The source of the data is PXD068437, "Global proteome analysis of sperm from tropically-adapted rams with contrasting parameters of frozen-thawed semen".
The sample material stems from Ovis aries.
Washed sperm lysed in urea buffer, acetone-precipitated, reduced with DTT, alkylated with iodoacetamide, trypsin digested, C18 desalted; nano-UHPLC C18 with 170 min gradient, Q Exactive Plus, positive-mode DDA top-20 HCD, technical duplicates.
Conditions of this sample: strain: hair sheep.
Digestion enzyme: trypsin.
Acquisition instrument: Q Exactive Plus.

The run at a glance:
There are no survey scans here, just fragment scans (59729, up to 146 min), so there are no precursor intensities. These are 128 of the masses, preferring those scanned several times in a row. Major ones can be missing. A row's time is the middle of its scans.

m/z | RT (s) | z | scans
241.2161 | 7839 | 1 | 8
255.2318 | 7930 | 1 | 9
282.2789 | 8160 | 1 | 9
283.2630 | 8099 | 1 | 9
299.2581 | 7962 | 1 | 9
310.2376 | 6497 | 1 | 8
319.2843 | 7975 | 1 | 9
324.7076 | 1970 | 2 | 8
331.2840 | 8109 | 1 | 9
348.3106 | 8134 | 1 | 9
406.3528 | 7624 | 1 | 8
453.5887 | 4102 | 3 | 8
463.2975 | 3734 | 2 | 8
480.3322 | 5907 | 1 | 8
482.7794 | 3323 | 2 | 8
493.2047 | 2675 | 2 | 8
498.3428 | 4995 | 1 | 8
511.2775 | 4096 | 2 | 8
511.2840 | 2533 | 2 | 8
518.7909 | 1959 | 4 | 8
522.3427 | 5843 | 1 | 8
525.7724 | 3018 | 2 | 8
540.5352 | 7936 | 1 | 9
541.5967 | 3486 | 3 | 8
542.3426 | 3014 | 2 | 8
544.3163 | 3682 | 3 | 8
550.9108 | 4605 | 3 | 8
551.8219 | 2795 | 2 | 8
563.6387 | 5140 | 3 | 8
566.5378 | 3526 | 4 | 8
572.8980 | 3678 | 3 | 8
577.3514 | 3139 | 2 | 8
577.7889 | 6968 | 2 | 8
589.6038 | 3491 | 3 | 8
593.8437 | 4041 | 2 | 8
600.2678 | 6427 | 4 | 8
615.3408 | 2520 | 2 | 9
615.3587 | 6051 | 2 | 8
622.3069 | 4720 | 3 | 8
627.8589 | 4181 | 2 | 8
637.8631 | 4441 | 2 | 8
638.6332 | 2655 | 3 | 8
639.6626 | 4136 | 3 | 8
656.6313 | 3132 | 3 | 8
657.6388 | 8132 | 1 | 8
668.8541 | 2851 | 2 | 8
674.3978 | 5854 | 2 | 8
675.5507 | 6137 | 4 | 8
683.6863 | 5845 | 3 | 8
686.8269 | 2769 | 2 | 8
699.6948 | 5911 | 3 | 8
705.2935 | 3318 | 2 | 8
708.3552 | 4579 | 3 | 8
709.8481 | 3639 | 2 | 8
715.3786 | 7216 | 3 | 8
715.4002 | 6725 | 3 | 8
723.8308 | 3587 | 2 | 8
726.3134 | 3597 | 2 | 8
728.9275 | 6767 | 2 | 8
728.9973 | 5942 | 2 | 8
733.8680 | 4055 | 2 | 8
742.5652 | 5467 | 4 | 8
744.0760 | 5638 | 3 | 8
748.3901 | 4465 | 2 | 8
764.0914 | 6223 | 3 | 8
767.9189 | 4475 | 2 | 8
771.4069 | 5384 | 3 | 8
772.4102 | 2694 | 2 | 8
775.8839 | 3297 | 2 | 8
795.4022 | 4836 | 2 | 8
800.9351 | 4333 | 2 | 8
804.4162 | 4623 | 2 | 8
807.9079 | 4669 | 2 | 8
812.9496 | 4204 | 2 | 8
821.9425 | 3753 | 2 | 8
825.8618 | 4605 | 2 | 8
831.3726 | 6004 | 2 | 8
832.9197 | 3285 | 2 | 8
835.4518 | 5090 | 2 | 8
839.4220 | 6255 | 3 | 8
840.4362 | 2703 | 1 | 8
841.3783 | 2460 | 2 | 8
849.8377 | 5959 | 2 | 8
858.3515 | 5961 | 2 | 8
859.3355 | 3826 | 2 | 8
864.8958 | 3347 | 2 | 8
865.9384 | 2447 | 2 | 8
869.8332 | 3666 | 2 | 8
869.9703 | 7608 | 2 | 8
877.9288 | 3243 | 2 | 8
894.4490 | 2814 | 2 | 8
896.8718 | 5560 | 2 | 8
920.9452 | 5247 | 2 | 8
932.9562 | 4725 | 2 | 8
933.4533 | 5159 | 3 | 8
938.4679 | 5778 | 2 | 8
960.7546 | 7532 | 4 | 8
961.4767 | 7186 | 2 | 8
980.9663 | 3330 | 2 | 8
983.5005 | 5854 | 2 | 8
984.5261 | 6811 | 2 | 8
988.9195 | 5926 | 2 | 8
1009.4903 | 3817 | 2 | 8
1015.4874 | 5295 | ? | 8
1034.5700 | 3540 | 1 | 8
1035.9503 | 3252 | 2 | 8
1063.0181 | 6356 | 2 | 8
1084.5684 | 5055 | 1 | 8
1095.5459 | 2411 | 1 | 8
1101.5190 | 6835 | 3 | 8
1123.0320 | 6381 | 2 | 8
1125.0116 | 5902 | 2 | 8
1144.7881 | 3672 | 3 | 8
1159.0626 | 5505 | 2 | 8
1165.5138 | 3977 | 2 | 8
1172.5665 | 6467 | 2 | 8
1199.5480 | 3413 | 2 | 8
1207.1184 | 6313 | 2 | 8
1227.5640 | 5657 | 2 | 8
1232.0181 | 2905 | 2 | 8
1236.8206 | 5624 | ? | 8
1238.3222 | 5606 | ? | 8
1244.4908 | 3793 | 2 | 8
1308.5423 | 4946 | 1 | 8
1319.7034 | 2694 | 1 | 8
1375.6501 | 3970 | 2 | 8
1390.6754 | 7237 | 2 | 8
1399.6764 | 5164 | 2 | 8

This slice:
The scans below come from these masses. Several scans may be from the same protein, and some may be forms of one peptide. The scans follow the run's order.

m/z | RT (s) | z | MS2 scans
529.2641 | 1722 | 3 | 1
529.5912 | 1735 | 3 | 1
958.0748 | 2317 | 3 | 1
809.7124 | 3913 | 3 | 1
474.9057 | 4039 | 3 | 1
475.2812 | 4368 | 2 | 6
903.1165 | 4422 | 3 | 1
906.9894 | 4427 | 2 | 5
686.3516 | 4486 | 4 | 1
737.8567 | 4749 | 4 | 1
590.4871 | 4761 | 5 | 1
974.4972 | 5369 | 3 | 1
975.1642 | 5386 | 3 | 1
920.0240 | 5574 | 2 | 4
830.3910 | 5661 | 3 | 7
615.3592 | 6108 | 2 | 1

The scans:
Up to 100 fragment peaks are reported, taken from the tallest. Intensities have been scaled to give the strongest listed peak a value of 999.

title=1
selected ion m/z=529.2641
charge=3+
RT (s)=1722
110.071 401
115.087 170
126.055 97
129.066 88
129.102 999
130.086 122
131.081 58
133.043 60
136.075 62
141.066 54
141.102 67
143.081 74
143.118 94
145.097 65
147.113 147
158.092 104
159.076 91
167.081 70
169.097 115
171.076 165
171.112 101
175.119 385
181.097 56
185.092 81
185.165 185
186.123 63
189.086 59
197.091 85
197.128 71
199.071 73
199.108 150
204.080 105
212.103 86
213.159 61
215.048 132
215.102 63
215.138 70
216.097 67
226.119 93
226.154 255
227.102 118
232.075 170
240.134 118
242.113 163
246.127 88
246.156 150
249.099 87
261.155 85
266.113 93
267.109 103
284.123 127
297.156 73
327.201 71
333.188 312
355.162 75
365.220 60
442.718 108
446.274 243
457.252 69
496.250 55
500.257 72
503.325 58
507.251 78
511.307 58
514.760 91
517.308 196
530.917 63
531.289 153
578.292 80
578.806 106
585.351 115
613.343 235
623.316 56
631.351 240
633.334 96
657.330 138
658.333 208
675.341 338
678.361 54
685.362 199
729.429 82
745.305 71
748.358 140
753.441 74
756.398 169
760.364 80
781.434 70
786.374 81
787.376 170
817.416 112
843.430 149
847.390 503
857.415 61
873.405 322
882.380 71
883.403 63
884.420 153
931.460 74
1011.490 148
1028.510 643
Sequences that fit: {"AC(cam)TPKPNGENAISAR": 0.99}
Identified fragments:
133.043 → Imm-C(cam)
158.092 → y(1)-NH3
175.119 → y(1)
204.080 → a(2)
232.075 → b(2)
246.156 → y(2)
327.201 → int TPK
333.188 → y(3)
446.274 → y(4)
514.760 → y(10)++
517.308 → y(5)
578.806 → y(11)++
613.343 → y(6)-H2O
623.316 → int PKPNGE
631.351 → y(6)
817.416 → y(8)
931.460 → y(9)
1011.490 → y(10)-NH3
1028.510 → y(10)

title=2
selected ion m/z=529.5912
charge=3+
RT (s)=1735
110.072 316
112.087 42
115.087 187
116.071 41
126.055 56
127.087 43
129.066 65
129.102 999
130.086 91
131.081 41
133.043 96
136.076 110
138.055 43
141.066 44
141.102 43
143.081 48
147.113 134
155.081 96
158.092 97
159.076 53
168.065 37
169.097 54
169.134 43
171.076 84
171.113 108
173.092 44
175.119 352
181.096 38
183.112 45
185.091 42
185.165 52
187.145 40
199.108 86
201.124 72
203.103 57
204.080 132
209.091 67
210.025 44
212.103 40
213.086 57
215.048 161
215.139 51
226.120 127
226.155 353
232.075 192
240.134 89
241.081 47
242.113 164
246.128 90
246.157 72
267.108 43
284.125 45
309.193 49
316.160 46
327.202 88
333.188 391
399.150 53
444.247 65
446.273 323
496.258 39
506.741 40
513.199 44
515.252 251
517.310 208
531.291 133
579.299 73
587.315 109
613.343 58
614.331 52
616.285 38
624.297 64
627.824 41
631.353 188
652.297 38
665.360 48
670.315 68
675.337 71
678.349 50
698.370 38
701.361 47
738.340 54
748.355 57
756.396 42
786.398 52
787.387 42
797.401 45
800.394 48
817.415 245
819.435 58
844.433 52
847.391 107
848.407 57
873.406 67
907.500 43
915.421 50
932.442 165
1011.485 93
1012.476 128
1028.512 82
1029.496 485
Compared with scan 1, the neutral mass is about 0.98 Da heavier. Recurring here: that scan's b(2), y(1), y(2), y(3), y(4), y(5), y(6) and y(8). Shifted by that mass, divided by the ion's charge: scan 1's y(9) to 932.442, y(10) to 1029.496, y(10)++ to 515.252, y(11)++ to 579.299.
Sequences that fit: {"AC(cam)TPKPN(deam)GENAISAR": 0.99}
Identified fragments:
112.087 → Imm-R-NH3
133.043 → Imm-C(cam)
158.092 → y(1)-NH3
175.119 → y(1)
204.080 → a(2)
232.075 → b(2)
246.157 → y(2)
309.193 → int TPK-H2O
316.160 → y(3)-NH3
327.202 → int TPK
333.188 → y(3)
399.150 → int PN(deam)GE
446.273 → y(4)
506.741 → y(10)-NH3++
515.252 → y(10)++
517.310 → y(5)
579.299 → y(11)++
613.343 → y(6)-H2O
614.331 → y(6)-NH3
624.297 → int PKPN(deam)GE
627.824 → y(12)++
631.353 → y(6)
678.349 → y(13)++
800.394 → y(8)-NH3
817.415 → y(8)
915.421 → y(9)-NH3
932.442 → y(9)
1011.485 → y(10)-H2O
1012.476 → y(10)-NH3
1029.496 → y(10)

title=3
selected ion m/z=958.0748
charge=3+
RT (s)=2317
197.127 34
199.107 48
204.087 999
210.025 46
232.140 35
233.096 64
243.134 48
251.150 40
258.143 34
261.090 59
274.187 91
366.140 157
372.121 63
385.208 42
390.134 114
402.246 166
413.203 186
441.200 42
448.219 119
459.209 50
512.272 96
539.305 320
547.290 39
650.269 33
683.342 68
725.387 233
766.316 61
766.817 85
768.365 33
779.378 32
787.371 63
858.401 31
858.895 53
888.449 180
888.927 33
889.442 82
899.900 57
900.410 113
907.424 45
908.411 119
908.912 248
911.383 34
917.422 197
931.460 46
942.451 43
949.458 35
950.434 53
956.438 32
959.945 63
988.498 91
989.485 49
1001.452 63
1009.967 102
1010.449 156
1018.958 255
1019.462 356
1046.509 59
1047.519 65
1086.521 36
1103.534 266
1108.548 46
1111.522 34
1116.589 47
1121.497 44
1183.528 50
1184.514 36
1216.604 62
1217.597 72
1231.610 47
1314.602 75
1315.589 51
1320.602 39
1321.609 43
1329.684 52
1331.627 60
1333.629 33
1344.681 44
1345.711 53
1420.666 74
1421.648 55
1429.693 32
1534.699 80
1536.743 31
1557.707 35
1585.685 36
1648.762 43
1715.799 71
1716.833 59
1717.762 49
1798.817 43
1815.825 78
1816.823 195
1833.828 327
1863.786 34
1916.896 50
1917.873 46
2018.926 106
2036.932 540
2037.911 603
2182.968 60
Sequences that fit: {"EMELNN(HexNAc2Hex3Fuc1)GSAYWHQVR": 0.90}
Identified fragments:
204.087 → ox HexNAc
233.096 → a(2)
243.134 → int EL
261.090 → b(2)
274.187 → y(2)
366.140 → ox HexHexNAc
372.121 → b(3)-H2O
390.134 → b(3)
402.246 → y(3)
539.305 → y(4)
725.387 → y(5)
787.371 → y(13)++
888.449 → y(6)
917.422 → Y0++
942.451 → y(7)-NH3
1018.958 → Y1++
1019.462 → Y1++ isotope
1046.509 → y(8)
1047.519 → y(8) isotope
1086.521 → y(9)-NH3
1103.534 → y(9)
1217.597 → y(10)
1314.602 → y(11)-NH3
1331.627 → y(11)
1833.828 → Y0
2036.932 → Y1
2182.968 → Y1+Fuc

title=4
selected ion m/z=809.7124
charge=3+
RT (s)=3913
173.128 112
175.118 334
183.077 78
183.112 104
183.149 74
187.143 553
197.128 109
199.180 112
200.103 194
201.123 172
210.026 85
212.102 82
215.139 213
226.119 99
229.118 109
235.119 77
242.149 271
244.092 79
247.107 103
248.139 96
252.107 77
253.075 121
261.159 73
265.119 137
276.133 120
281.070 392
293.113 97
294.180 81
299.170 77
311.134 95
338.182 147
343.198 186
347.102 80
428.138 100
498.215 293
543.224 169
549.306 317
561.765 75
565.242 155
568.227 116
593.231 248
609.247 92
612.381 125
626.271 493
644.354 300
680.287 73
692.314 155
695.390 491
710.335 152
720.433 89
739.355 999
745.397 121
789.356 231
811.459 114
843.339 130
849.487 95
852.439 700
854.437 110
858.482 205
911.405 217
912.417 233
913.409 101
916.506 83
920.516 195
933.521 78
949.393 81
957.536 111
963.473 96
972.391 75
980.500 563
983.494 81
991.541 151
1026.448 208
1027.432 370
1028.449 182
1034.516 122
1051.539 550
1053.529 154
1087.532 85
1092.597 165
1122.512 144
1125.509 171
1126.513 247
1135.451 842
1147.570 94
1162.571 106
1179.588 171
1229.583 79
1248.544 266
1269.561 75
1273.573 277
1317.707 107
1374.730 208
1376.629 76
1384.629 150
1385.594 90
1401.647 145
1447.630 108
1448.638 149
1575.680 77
Sequences that fit: {"YEYHPVC(cam)ADLQAQILQC(cam)YR": 0.99}
Identified fragments:
175.118 → y(1)
265.119 → a(2)
293.113 → b(2)
338.182 → y(2)
347.102 → int C(cam)AD
498.215 → y(3)
543.224 → int PVC(cam)AD
565.242 → a(4)
568.227 → b(9)++
593.231 → b(4)
609.247 → y(4)-NH3
626.271 → y(4)
680.287 → b(11)-NH3++
739.355 → y(5)
789.356 → b(6)
852.439 → y(6)
949.393 → b(7)
963.473 → y(7)-NH3
980.500 → y(7)
1034.516 → y(8)-NH3
1051.539 → y(8)
1135.451 → b(9)
1162.571 → y(9)-NH3
1179.588 → y(9)
1248.544 → b(10)
1447.630 → b(12)
1448.638 → b(12) isotope
1575.680 → b(13)

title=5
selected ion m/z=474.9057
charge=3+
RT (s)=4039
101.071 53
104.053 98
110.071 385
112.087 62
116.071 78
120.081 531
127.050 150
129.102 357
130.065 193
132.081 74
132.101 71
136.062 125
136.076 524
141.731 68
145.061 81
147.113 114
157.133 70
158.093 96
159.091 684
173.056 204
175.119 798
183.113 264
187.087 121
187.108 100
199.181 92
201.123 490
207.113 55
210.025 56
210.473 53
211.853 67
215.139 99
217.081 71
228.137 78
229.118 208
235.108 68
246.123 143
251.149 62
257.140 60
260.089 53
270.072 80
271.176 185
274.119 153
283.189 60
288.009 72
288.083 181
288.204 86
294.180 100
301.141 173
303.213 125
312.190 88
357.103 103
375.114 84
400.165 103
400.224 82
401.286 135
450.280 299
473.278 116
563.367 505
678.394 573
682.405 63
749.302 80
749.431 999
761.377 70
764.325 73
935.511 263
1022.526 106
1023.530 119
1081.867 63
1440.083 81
Sequences that fit: {"LDGDSWADIFKR": 0.99}
Identified fragments:
112.087 → Imm-R-NH3
120.081 → Imm-F
145.061 → int DG-CO
158.093 → y(1)-NH3
159.091 → Imm-W
173.056 → int DG
175.119 → y(1)
201.123 → a(2)
229.118 → b(2)
246.123 → int SW-CO
260.089 → int GDS
274.119 → int SW
288.083 → int DGD
303.213 → y(2)
375.114 → int DGDS
450.280 → y(3)
563.367 → y(4)
678.394 → y(5)
749.431 → y(6)
935.511 → y(7)

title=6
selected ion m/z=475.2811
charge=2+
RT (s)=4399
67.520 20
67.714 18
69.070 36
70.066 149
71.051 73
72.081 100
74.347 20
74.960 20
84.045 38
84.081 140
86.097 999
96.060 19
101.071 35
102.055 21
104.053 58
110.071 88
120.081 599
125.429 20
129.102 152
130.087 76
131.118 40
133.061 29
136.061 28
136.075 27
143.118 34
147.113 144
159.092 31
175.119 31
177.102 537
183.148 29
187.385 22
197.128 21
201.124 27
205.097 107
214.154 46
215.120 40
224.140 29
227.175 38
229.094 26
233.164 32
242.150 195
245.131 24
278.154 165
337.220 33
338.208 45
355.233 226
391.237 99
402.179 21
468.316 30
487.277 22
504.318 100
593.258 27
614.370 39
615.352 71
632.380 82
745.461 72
Sequences that fit: {"LIQFGLMK": 0.60, "something else": 0.40}
Identified fragments:
84.045 → Imm-Q-NH3
84.081 → Imm-K-NH3
86.097 → Imm-L/I
101.071 → Imm-Q
104.053 → Imm-M
120.081 → Imm-F
129.102 → y(1)-H2O
130.087 → y(1)-NH3
147.113 → y(1)
177.102 → int FG-CO
205.097 → int FG
214.154 → int IQ-CO
227.175 → b(2)
242.150 → int IQ
245.131 → int LM
278.154 → y(2)
337.220 → b(3)-H2O
338.208 → b(3)-NH3
355.233 → b(3)
391.237 → y(3)

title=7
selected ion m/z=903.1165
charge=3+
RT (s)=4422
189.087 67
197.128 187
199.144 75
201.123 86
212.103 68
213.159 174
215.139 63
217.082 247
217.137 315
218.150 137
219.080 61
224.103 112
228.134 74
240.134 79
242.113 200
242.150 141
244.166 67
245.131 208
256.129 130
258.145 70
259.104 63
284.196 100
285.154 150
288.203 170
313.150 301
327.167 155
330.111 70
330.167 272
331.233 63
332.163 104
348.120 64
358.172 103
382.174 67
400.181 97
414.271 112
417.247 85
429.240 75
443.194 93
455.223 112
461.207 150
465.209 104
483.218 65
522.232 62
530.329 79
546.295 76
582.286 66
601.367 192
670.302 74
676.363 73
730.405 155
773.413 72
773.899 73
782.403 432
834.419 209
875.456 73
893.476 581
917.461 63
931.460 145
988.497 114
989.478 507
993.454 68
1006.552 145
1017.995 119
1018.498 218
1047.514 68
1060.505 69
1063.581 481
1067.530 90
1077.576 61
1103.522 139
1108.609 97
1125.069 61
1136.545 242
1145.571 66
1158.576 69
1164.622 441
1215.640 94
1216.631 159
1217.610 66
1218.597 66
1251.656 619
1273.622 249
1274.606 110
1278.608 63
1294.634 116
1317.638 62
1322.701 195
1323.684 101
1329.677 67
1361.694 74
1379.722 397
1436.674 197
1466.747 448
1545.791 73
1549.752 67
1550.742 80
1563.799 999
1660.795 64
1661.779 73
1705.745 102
Sequences that fit: {"LMSELVSNGVQIYHFPTDDETIAK": 0.99}
Identified fragments:
201.123 → y(2)-NH3
217.137 → a(2)
218.150 → y(2)
245.131 → b(2)
259.104 → int SNG
285.154 → int GVQ
330.111 → int MSE-H2O
330.167 → y(6)-NH3++
331.233 → y(3)
332.163 → b(3)
348.120 → int MSE
358.172 → int VSNG
414.271 → y(4)-H2O
443.194 → b(4)-H2O
461.207 → b(4)
676.363 → y(6)
917.461 → y(16)++
931.460 → b(9)
989.478 → y(9)
1017.995 → y(18)++
1018.498 → y(18)++ isotope
1067.530 → y(19)++
1136.545 → y(10)
1158.576 → b(11)
1273.622 → y(11)
1436.674 → y(12)
1549.752 → y(13)
1660.795 → y(14)-NH3
Another precursor seems to contribute: AAVPSGASTGIYEALELR, charge 2, m/z 902.98; its peaks: b(3) 242.150, y(2) 288.203, y(3) 417.247, y(4) 530.329, y(5) 601.367, y(6) 730.405, y(7) 893.476, y(8) 1006.552, y(9) 1063.581, y(10) 1164.622, y(11) 1251.656, y(12) 1322.701, y(13) 1379.722, y(14) 1466.747, y(15) 1563.799

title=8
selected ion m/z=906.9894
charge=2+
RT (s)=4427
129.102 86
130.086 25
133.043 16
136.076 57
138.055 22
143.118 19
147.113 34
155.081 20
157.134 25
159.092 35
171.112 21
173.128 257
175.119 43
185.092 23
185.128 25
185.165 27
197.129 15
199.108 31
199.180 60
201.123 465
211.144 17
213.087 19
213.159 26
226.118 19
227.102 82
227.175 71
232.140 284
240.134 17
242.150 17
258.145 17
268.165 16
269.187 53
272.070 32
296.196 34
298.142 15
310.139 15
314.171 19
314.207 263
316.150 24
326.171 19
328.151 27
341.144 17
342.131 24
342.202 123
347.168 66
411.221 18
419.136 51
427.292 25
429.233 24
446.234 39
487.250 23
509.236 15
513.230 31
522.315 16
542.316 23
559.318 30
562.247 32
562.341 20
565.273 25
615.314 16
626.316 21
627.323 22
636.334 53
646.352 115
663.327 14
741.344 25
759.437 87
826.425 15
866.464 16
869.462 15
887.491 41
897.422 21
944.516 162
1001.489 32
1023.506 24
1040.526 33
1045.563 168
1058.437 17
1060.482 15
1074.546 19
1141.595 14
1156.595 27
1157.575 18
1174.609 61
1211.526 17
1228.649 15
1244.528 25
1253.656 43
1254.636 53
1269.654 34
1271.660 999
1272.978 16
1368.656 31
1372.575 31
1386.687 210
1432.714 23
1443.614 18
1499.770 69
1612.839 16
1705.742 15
Sequences that fit: {"SLLLDPETGQLSLVDGR": 0.99}
Identified fragments:
173.128 → a(2)
175.119 → y(1)
185.092 → int DP-CO
185.165 → int LV-CO
199.108 → int PE-CO
199.180 → int LL-CO
201.123 → b(2)
213.087 → int DP
213.159 → int LV
227.102 → int PE
227.175 → int LL
232.140 → y(2)
242.150 → int QL
296.196 → b(3)-H2O
310.139 → int PET-H2O
314.207 → b(3)
326.171 → int LDP
328.151 → int PET
342.131 → int DPE
342.202 → int LLD
347.168 → y(3)
427.292 → b(4)
446.234 → y(4)
513.230 → int PETGQ
542.316 → b(5)
559.318 → y(5)
626.316 → int PETGQL
627.323 → y(12)-H2O++
636.334 → y(12)++
646.352 → y(6)
759.437 → y(7)
869.462 → b(8)
887.491 → y(8)
944.516 → y(9)
1045.563 → y(10)
1156.595 → y(11)-H2O
1157.575 → y(11)-NH3
1174.609 → y(11)
1253.656 → y(12)-H2O
1271.660 → y(12)
1386.687 → y(13)
1499.770 → y(14)

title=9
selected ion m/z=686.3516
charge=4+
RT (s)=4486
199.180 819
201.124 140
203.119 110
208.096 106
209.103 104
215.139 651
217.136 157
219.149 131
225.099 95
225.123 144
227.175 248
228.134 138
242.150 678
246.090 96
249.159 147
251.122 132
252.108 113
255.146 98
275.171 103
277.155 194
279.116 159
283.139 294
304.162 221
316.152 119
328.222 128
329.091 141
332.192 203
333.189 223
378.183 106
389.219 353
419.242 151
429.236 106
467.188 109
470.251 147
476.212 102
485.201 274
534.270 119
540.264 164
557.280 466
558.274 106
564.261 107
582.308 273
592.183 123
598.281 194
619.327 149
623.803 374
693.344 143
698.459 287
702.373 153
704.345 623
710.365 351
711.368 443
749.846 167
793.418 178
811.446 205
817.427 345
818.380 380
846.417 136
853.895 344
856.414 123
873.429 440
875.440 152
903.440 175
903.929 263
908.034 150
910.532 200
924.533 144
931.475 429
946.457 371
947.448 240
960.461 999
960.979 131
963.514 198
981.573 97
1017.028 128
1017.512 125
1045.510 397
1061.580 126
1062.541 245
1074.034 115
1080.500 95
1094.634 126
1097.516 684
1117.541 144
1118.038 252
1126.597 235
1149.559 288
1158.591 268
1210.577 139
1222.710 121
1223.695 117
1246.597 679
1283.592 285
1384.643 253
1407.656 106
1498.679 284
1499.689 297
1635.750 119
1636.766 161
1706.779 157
Sequences that fit: {"LLPGQSDLLVAHNTWHSYQYMLR": 0.99}
Identified fragments:
199.180 → a(2)
227.175 → b(2)
283.139 → y(4)-NH3++
316.152 → int SDL
419.242 → y(3)
429.236 → int SDLL
485.201 → int PGQSD
540.264 → y(8)-H2O++
582.308 → y(4)
598.281 → int PGQSDL
693.344 → b(7)-H2O
710.365 → y(5)
711.368 → b(7)
749.846 → y(11)++
818.380 → y(12)++
853.895 → y(13)++
856.414 → y(6)-NH3
873.429 → y(6)
903.440 → y(14)++
960.461 → y(7)
1017.028 → b(18)++
1074.034 → y(17)++
1080.500 → y(8)-NH3
1097.516 → y(8)
1117.541 → y(18)++
1118.038 → y(18)++ isotope
1283.592 → y(9)
1384.643 → y(10)
1498.679 → y(11)
1499.689 → y(11) isotope
1635.750 → y(12)
1636.766 → y(12) isotope
1706.779 → y(13)
Another precursor seems to contribute: LQFMVQGC(cam)ENMC(cam)PSMNLFSHGTR, charge 4, m/z 686.80; its peaks: b(2) 242.150, y(3) 333.189, b(3) 389.219, y(5) 557.280, b(5) 619.327, y(6) 704.345, y(7) 817.427, y(8) 931.475, y(11) 1246.597

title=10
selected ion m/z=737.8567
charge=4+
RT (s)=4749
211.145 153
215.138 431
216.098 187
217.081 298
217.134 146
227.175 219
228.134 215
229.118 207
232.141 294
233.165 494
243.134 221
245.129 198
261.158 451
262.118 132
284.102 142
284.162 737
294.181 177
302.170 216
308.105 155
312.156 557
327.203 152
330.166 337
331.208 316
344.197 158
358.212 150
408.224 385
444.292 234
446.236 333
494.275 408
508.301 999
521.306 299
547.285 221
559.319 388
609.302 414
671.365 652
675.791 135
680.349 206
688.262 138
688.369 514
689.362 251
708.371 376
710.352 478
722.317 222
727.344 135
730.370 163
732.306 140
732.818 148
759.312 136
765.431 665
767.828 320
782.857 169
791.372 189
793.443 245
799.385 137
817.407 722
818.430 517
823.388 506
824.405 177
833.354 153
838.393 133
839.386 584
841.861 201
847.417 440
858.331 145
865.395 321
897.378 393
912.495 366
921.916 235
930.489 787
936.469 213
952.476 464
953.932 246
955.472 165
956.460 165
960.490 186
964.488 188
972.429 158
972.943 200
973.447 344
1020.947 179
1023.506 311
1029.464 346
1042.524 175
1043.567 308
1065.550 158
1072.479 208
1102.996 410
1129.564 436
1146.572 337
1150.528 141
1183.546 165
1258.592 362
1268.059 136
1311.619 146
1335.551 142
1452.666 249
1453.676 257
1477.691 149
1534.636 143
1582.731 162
Sequences that fit: {"STLIDTLFNTNFEGHESSHFYPHVR": 0.99}
Identified fragments:
284.162 → b(3)-H2O
302.170 → b(3)
312.156 → int IDT-H2O
330.166 → int IDT
508.301 → y(4)
671.365 → y(5)
782.857 → y(13)-NH3++
791.372 → y(13)++
818.430 → y(6)
921.916 → y(15)++
953.932 → b(17)++
955.472 → y(7)
972.429 → y(16)++
1020.947 → y(17)-NH3++
1029.464 → y(17)++
1042.524 → y(8)
1102.996 → y(18)++
1129.564 → y(9)
1150.528 → y(19)-H2O++
1258.592 → y(10)
1452.666 → y(12)
1453.676 → y(12) isotope

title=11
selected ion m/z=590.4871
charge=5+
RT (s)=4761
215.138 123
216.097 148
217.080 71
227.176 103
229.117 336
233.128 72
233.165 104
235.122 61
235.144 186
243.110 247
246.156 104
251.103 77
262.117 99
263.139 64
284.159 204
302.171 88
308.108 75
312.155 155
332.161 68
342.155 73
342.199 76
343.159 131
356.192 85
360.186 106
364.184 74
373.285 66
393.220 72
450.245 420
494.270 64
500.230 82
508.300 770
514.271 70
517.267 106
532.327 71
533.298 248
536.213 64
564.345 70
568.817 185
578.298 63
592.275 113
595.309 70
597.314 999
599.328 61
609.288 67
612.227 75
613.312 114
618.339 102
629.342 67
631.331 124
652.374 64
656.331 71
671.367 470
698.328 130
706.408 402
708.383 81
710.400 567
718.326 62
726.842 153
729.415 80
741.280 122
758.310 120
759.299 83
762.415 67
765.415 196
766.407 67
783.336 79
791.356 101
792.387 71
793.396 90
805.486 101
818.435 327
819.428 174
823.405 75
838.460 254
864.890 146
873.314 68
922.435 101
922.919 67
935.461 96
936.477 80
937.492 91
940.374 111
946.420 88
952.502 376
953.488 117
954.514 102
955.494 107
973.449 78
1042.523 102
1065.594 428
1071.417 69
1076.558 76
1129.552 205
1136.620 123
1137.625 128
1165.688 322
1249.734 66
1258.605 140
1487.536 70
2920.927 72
The same neutral mass as scan 10, in a different charge state and at about the same time. Recurring here: that scan's b(3), y(4), y(5), y(6), y(8), y(9), y(10) and y(13)++.
Sequences that fit: {"STLIDTLFNTNFEGHESSHFYPHVR": 0.99}
Identified fragments:
284.159 → b(3)-H2O
302.171 → b(3)
508.300 → y(4)
613.312 → b(6)-H2O
631.331 → b(6)
671.367 → y(5)
698.328 → y(11)++
718.326 → y(12)-NH3++
726.842 → y(12)++
791.356 → y(13)++
818.435 → y(6)
864.890 → y(14)++
955.494 → y(7)
1042.523 → y(8)
1129.552 → y(9)
1258.605 → y(10)
Another precursor seems to contribute: DLNQLFGFAR, charge 2, m/z 590.81; its peaks: b(2) 229.117, y(2) 246.156, b(3) 343.159, y(4) 450.245, y(5) 597.314, y(6) 710.400, y(7) 838.460, b(8) 935.461, y(8) 952.502

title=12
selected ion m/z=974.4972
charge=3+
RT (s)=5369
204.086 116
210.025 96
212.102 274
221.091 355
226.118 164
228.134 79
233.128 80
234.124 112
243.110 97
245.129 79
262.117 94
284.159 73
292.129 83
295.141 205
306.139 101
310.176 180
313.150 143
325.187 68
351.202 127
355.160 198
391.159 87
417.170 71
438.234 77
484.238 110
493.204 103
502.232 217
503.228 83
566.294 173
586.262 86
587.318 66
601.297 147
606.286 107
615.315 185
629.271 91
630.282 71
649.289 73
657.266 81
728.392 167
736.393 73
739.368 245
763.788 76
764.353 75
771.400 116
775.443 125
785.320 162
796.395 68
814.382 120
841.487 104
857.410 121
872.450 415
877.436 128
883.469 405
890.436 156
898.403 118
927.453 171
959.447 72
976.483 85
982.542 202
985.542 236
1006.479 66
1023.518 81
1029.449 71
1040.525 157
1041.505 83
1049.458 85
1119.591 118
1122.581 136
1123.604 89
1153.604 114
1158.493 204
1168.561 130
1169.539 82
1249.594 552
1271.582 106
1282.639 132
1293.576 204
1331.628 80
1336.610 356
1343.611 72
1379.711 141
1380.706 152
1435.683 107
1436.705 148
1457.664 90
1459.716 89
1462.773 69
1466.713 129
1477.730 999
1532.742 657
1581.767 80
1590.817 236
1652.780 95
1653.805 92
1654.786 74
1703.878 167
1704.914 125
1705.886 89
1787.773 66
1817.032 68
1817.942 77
Sequences that fit: {"YGAPGGTPQEFILLPEEHITGIYGAYK": 0.99}
Identified fragments:
212.102 → int PGG
221.091 → b(2)
226.118 → int GAP
292.129 → b(3)
310.176 → y(2)
313.150 → int PGGT
355.160 → int PQE
438.234 → y(4)
493.204 → int PEEH
502.232 → int PQEF
503.228 → b(6)
586.262 → b(7)-H2O
601.297 → y(5)
606.286 → int PEEHI
615.315 → int PQEFI
728.392 → int PQEFIL
739.368 → y(13)++
771.400 → y(7)
872.450 → y(8)
982.542 → y(17)++
985.542 → y(9)
1122.581 → y(10)
1379.711 → y(26)++
1459.716 → y(13)-H2O
1477.730 → y(13)
1590.817 → y(14)
1653.805 → b(16)-NH3
1703.878 → y(15)
Another precursor seems to contribute: NFEEHQLMEIADSPYHVFAVSQGFK, charge 3, m/z 975.13; its peaks: b(2) 262.117, y(3) 351.202, b(3) 391.159, y(5) 566.294, b(5) 657.266, y(7) 736.393, b(6) 785.320, y(8) 883.469, b(7) 898.403, b(8) 1029.449, y(10) 1119.591, b(9) 1158.493, y(14) 1581.767

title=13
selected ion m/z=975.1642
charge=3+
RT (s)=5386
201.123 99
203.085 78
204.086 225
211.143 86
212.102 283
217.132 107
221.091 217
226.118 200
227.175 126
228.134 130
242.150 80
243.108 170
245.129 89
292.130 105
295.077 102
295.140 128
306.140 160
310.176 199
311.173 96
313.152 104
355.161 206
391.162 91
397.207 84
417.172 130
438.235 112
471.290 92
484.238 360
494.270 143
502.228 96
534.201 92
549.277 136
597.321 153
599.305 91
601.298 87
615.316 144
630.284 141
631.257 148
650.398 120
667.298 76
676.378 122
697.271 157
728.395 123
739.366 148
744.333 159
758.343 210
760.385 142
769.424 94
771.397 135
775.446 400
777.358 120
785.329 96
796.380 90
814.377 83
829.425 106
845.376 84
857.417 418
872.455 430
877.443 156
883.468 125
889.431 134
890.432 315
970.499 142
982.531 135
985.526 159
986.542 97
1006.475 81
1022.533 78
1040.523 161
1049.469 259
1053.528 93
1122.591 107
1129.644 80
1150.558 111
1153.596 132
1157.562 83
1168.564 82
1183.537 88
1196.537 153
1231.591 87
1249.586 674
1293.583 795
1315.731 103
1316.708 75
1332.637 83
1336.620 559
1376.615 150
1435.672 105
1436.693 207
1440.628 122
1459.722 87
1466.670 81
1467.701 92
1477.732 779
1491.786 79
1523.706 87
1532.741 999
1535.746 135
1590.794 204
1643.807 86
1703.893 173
Sequences that fit: {"YGAPGGTPQEFILLPEEHITGIYGAYK at M+2": 0.99}
Identified fragments:
203.085 → b(2)-H2O
221.091 → b(2)
292.130 → b(3)
310.176 → y(2)
438.235 → y(4)
601.298 → y(5)
739.366 → y(13)++
771.397 → y(7)
872.455 → y(8)
982.531 → y(17)++
985.526 → y(9)
1122.591 → y(10)
1459.722 → y(13)-H2O
1477.732 → y(13)
1590.794 → y(14)
1703.893 → y(15)

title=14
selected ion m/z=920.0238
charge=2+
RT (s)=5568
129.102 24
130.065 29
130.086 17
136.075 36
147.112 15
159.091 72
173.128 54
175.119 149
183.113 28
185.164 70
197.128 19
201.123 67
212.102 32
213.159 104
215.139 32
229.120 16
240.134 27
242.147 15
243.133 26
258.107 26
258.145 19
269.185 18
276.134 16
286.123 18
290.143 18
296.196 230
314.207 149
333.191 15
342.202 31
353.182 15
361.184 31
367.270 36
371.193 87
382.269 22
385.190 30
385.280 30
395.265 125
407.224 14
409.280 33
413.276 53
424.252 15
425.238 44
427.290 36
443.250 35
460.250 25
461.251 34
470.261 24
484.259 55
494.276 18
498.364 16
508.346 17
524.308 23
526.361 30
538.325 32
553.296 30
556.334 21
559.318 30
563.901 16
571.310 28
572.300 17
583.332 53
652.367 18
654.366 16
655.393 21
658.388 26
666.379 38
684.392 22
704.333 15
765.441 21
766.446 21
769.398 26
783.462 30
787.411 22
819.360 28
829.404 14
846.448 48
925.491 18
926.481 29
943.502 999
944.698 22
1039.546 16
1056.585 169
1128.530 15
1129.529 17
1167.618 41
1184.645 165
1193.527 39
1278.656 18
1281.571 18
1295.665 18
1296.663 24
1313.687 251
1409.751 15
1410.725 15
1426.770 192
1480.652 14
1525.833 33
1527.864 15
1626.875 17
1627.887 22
Sequences that fit: {"VLTVLEQIPGMVVVADR": 0.99}
Identified fragments:
173.128 → int TV-CO
175.119 → y(1)
183.113 → int TV-H2O
185.164 → a(2)
197.128 → int LT-H2O
201.123 → int TV
213.159 → b(2)
215.139 → int LT
242.147 → int QI
243.133 → int LE
258.107 → int EQ
286.123 → int PGM
290.143 → y(2)
296.196 → b(3)-H2O
314.207 → b(3)
342.202 → int VLE
353.182 → int LEQ-H2O
361.184 → y(3)
371.193 → int LEQ
385.190 → int PGMV
385.280 → a(4)
395.265 → b(4)-H2O
413.276 → b(4)
427.290 → int LTVL
443.250 → int TVLE
460.250 → y(4)
470.261 → int VLEQ
484.259 → int PGMVV
498.364 → a(5)
508.346 → b(5)-H2O
526.361 → b(5)
559.318 → y(5)
658.388 → y(6)
783.462 → b(7)
846.448 → y(8)
925.491 → y(9)-H2O
926.481 → y(9)-NH3
943.502 → y(9)
1056.585 → y(10)
1167.618 → y(11)-NH3
1184.645 → y(11)
1295.665 → y(12)-H2O
1296.663 → y(12)-NH3
1313.687 → y(12)
1409.751 → y(13)-NH3
1426.770 → y(13)
1525.833 → y(14)
1626.875 → y(15)
1627.887 → y(15) isotope

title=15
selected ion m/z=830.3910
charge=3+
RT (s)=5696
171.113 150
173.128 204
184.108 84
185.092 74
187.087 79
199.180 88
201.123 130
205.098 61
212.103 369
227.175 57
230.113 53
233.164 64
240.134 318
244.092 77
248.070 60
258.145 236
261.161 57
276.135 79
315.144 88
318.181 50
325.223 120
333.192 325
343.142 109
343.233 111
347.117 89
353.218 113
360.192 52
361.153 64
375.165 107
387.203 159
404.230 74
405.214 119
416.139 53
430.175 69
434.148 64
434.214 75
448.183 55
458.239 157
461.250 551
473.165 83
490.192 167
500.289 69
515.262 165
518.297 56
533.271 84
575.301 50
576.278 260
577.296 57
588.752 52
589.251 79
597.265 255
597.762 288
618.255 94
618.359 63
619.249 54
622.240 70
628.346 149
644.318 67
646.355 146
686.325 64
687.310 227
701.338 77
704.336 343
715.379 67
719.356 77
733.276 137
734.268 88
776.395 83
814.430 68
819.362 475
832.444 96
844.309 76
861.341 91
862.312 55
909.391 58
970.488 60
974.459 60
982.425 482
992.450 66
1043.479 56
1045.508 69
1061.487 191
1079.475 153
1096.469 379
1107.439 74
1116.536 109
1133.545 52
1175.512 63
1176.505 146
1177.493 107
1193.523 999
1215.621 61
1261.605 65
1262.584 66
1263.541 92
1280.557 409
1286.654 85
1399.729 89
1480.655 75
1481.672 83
Sequences that fit: unassigned

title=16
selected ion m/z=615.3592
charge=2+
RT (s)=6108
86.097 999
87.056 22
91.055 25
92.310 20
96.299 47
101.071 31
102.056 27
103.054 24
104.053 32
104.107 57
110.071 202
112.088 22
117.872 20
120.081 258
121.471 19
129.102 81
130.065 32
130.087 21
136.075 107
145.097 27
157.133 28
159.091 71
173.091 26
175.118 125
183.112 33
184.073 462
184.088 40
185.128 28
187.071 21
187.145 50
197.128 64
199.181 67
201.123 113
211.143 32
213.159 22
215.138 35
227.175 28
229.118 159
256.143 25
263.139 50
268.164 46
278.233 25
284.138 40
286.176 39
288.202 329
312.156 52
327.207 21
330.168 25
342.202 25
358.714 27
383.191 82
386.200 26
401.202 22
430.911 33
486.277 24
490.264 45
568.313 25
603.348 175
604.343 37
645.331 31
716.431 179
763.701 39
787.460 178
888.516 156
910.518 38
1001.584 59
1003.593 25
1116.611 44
Sequences that fit: unknown

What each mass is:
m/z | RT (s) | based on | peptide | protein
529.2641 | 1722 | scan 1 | AC(cam)TPKPNGENAISAR | PLBD2
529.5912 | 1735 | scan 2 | AC(cam)TPKPN(deam)GENAISAR | PLBD2
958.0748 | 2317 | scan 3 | EMELNN(HexNAc2Hex3Fuc1)GSAYWHQVR | PLBD2
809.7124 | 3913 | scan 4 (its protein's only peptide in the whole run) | YEYHPVC(cam)ADLQAQILQC(cam)YR | CHCHD3 (rests on one peptide)
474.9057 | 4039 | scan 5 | LDGDSWADIFKR | PLBD2
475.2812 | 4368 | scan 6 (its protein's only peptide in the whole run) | LIQFGLMK (uncertain) | Zinc finger MYND domain-containing protein 10 (A0A836CSU1), if the peptide is right (rests on one peptide)
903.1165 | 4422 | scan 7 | LMSELVSNGVQIYHFPTDDETIAK | SEPTIN10
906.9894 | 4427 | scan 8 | SLLLDPETGQLSLVDGR | PLBD2
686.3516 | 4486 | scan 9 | LLPGQSDLLVAHNTWHSYQYMLR | PLBD2
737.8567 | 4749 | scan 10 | STLIDTLFNTNFEGHESSHFYPHVR | SEPTIN10
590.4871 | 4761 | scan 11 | STLIDTLFNTNFEGHESSHFYPHVR | SEPTIN10
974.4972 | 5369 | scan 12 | YGAPGGTPQEFILLPEEHITGIYGAYK | Uncharacterized protein (A0A6P7DEZ9)
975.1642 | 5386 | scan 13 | YGAPGGTPQEFILLPEEHITGIYGAYK at M+2 | Uncharacterized protein (A0A6P7DEZ9)
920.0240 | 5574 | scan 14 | VLTVLEQIPGMVVVADR | PLBD2
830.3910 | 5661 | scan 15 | unknown | -
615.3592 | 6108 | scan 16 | unknown | -

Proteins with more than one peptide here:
- Scans 1, 2, 3, 5, 8, 9 and 14: 6 peptides of Phospholipase B domain containing 2 (PLBD2, A0AC11BU50). These scans cover residues 63-79, 169-183, 250-272, 357-368, 397-413 and 494-508 of its 618 residues.
- Scans 7, 10 and 11: 2 peptides of Septin 10 (SEPTIN10, A0AC11AUL0). These scans cover residues 79-103 and 224-247 of its 487 residues.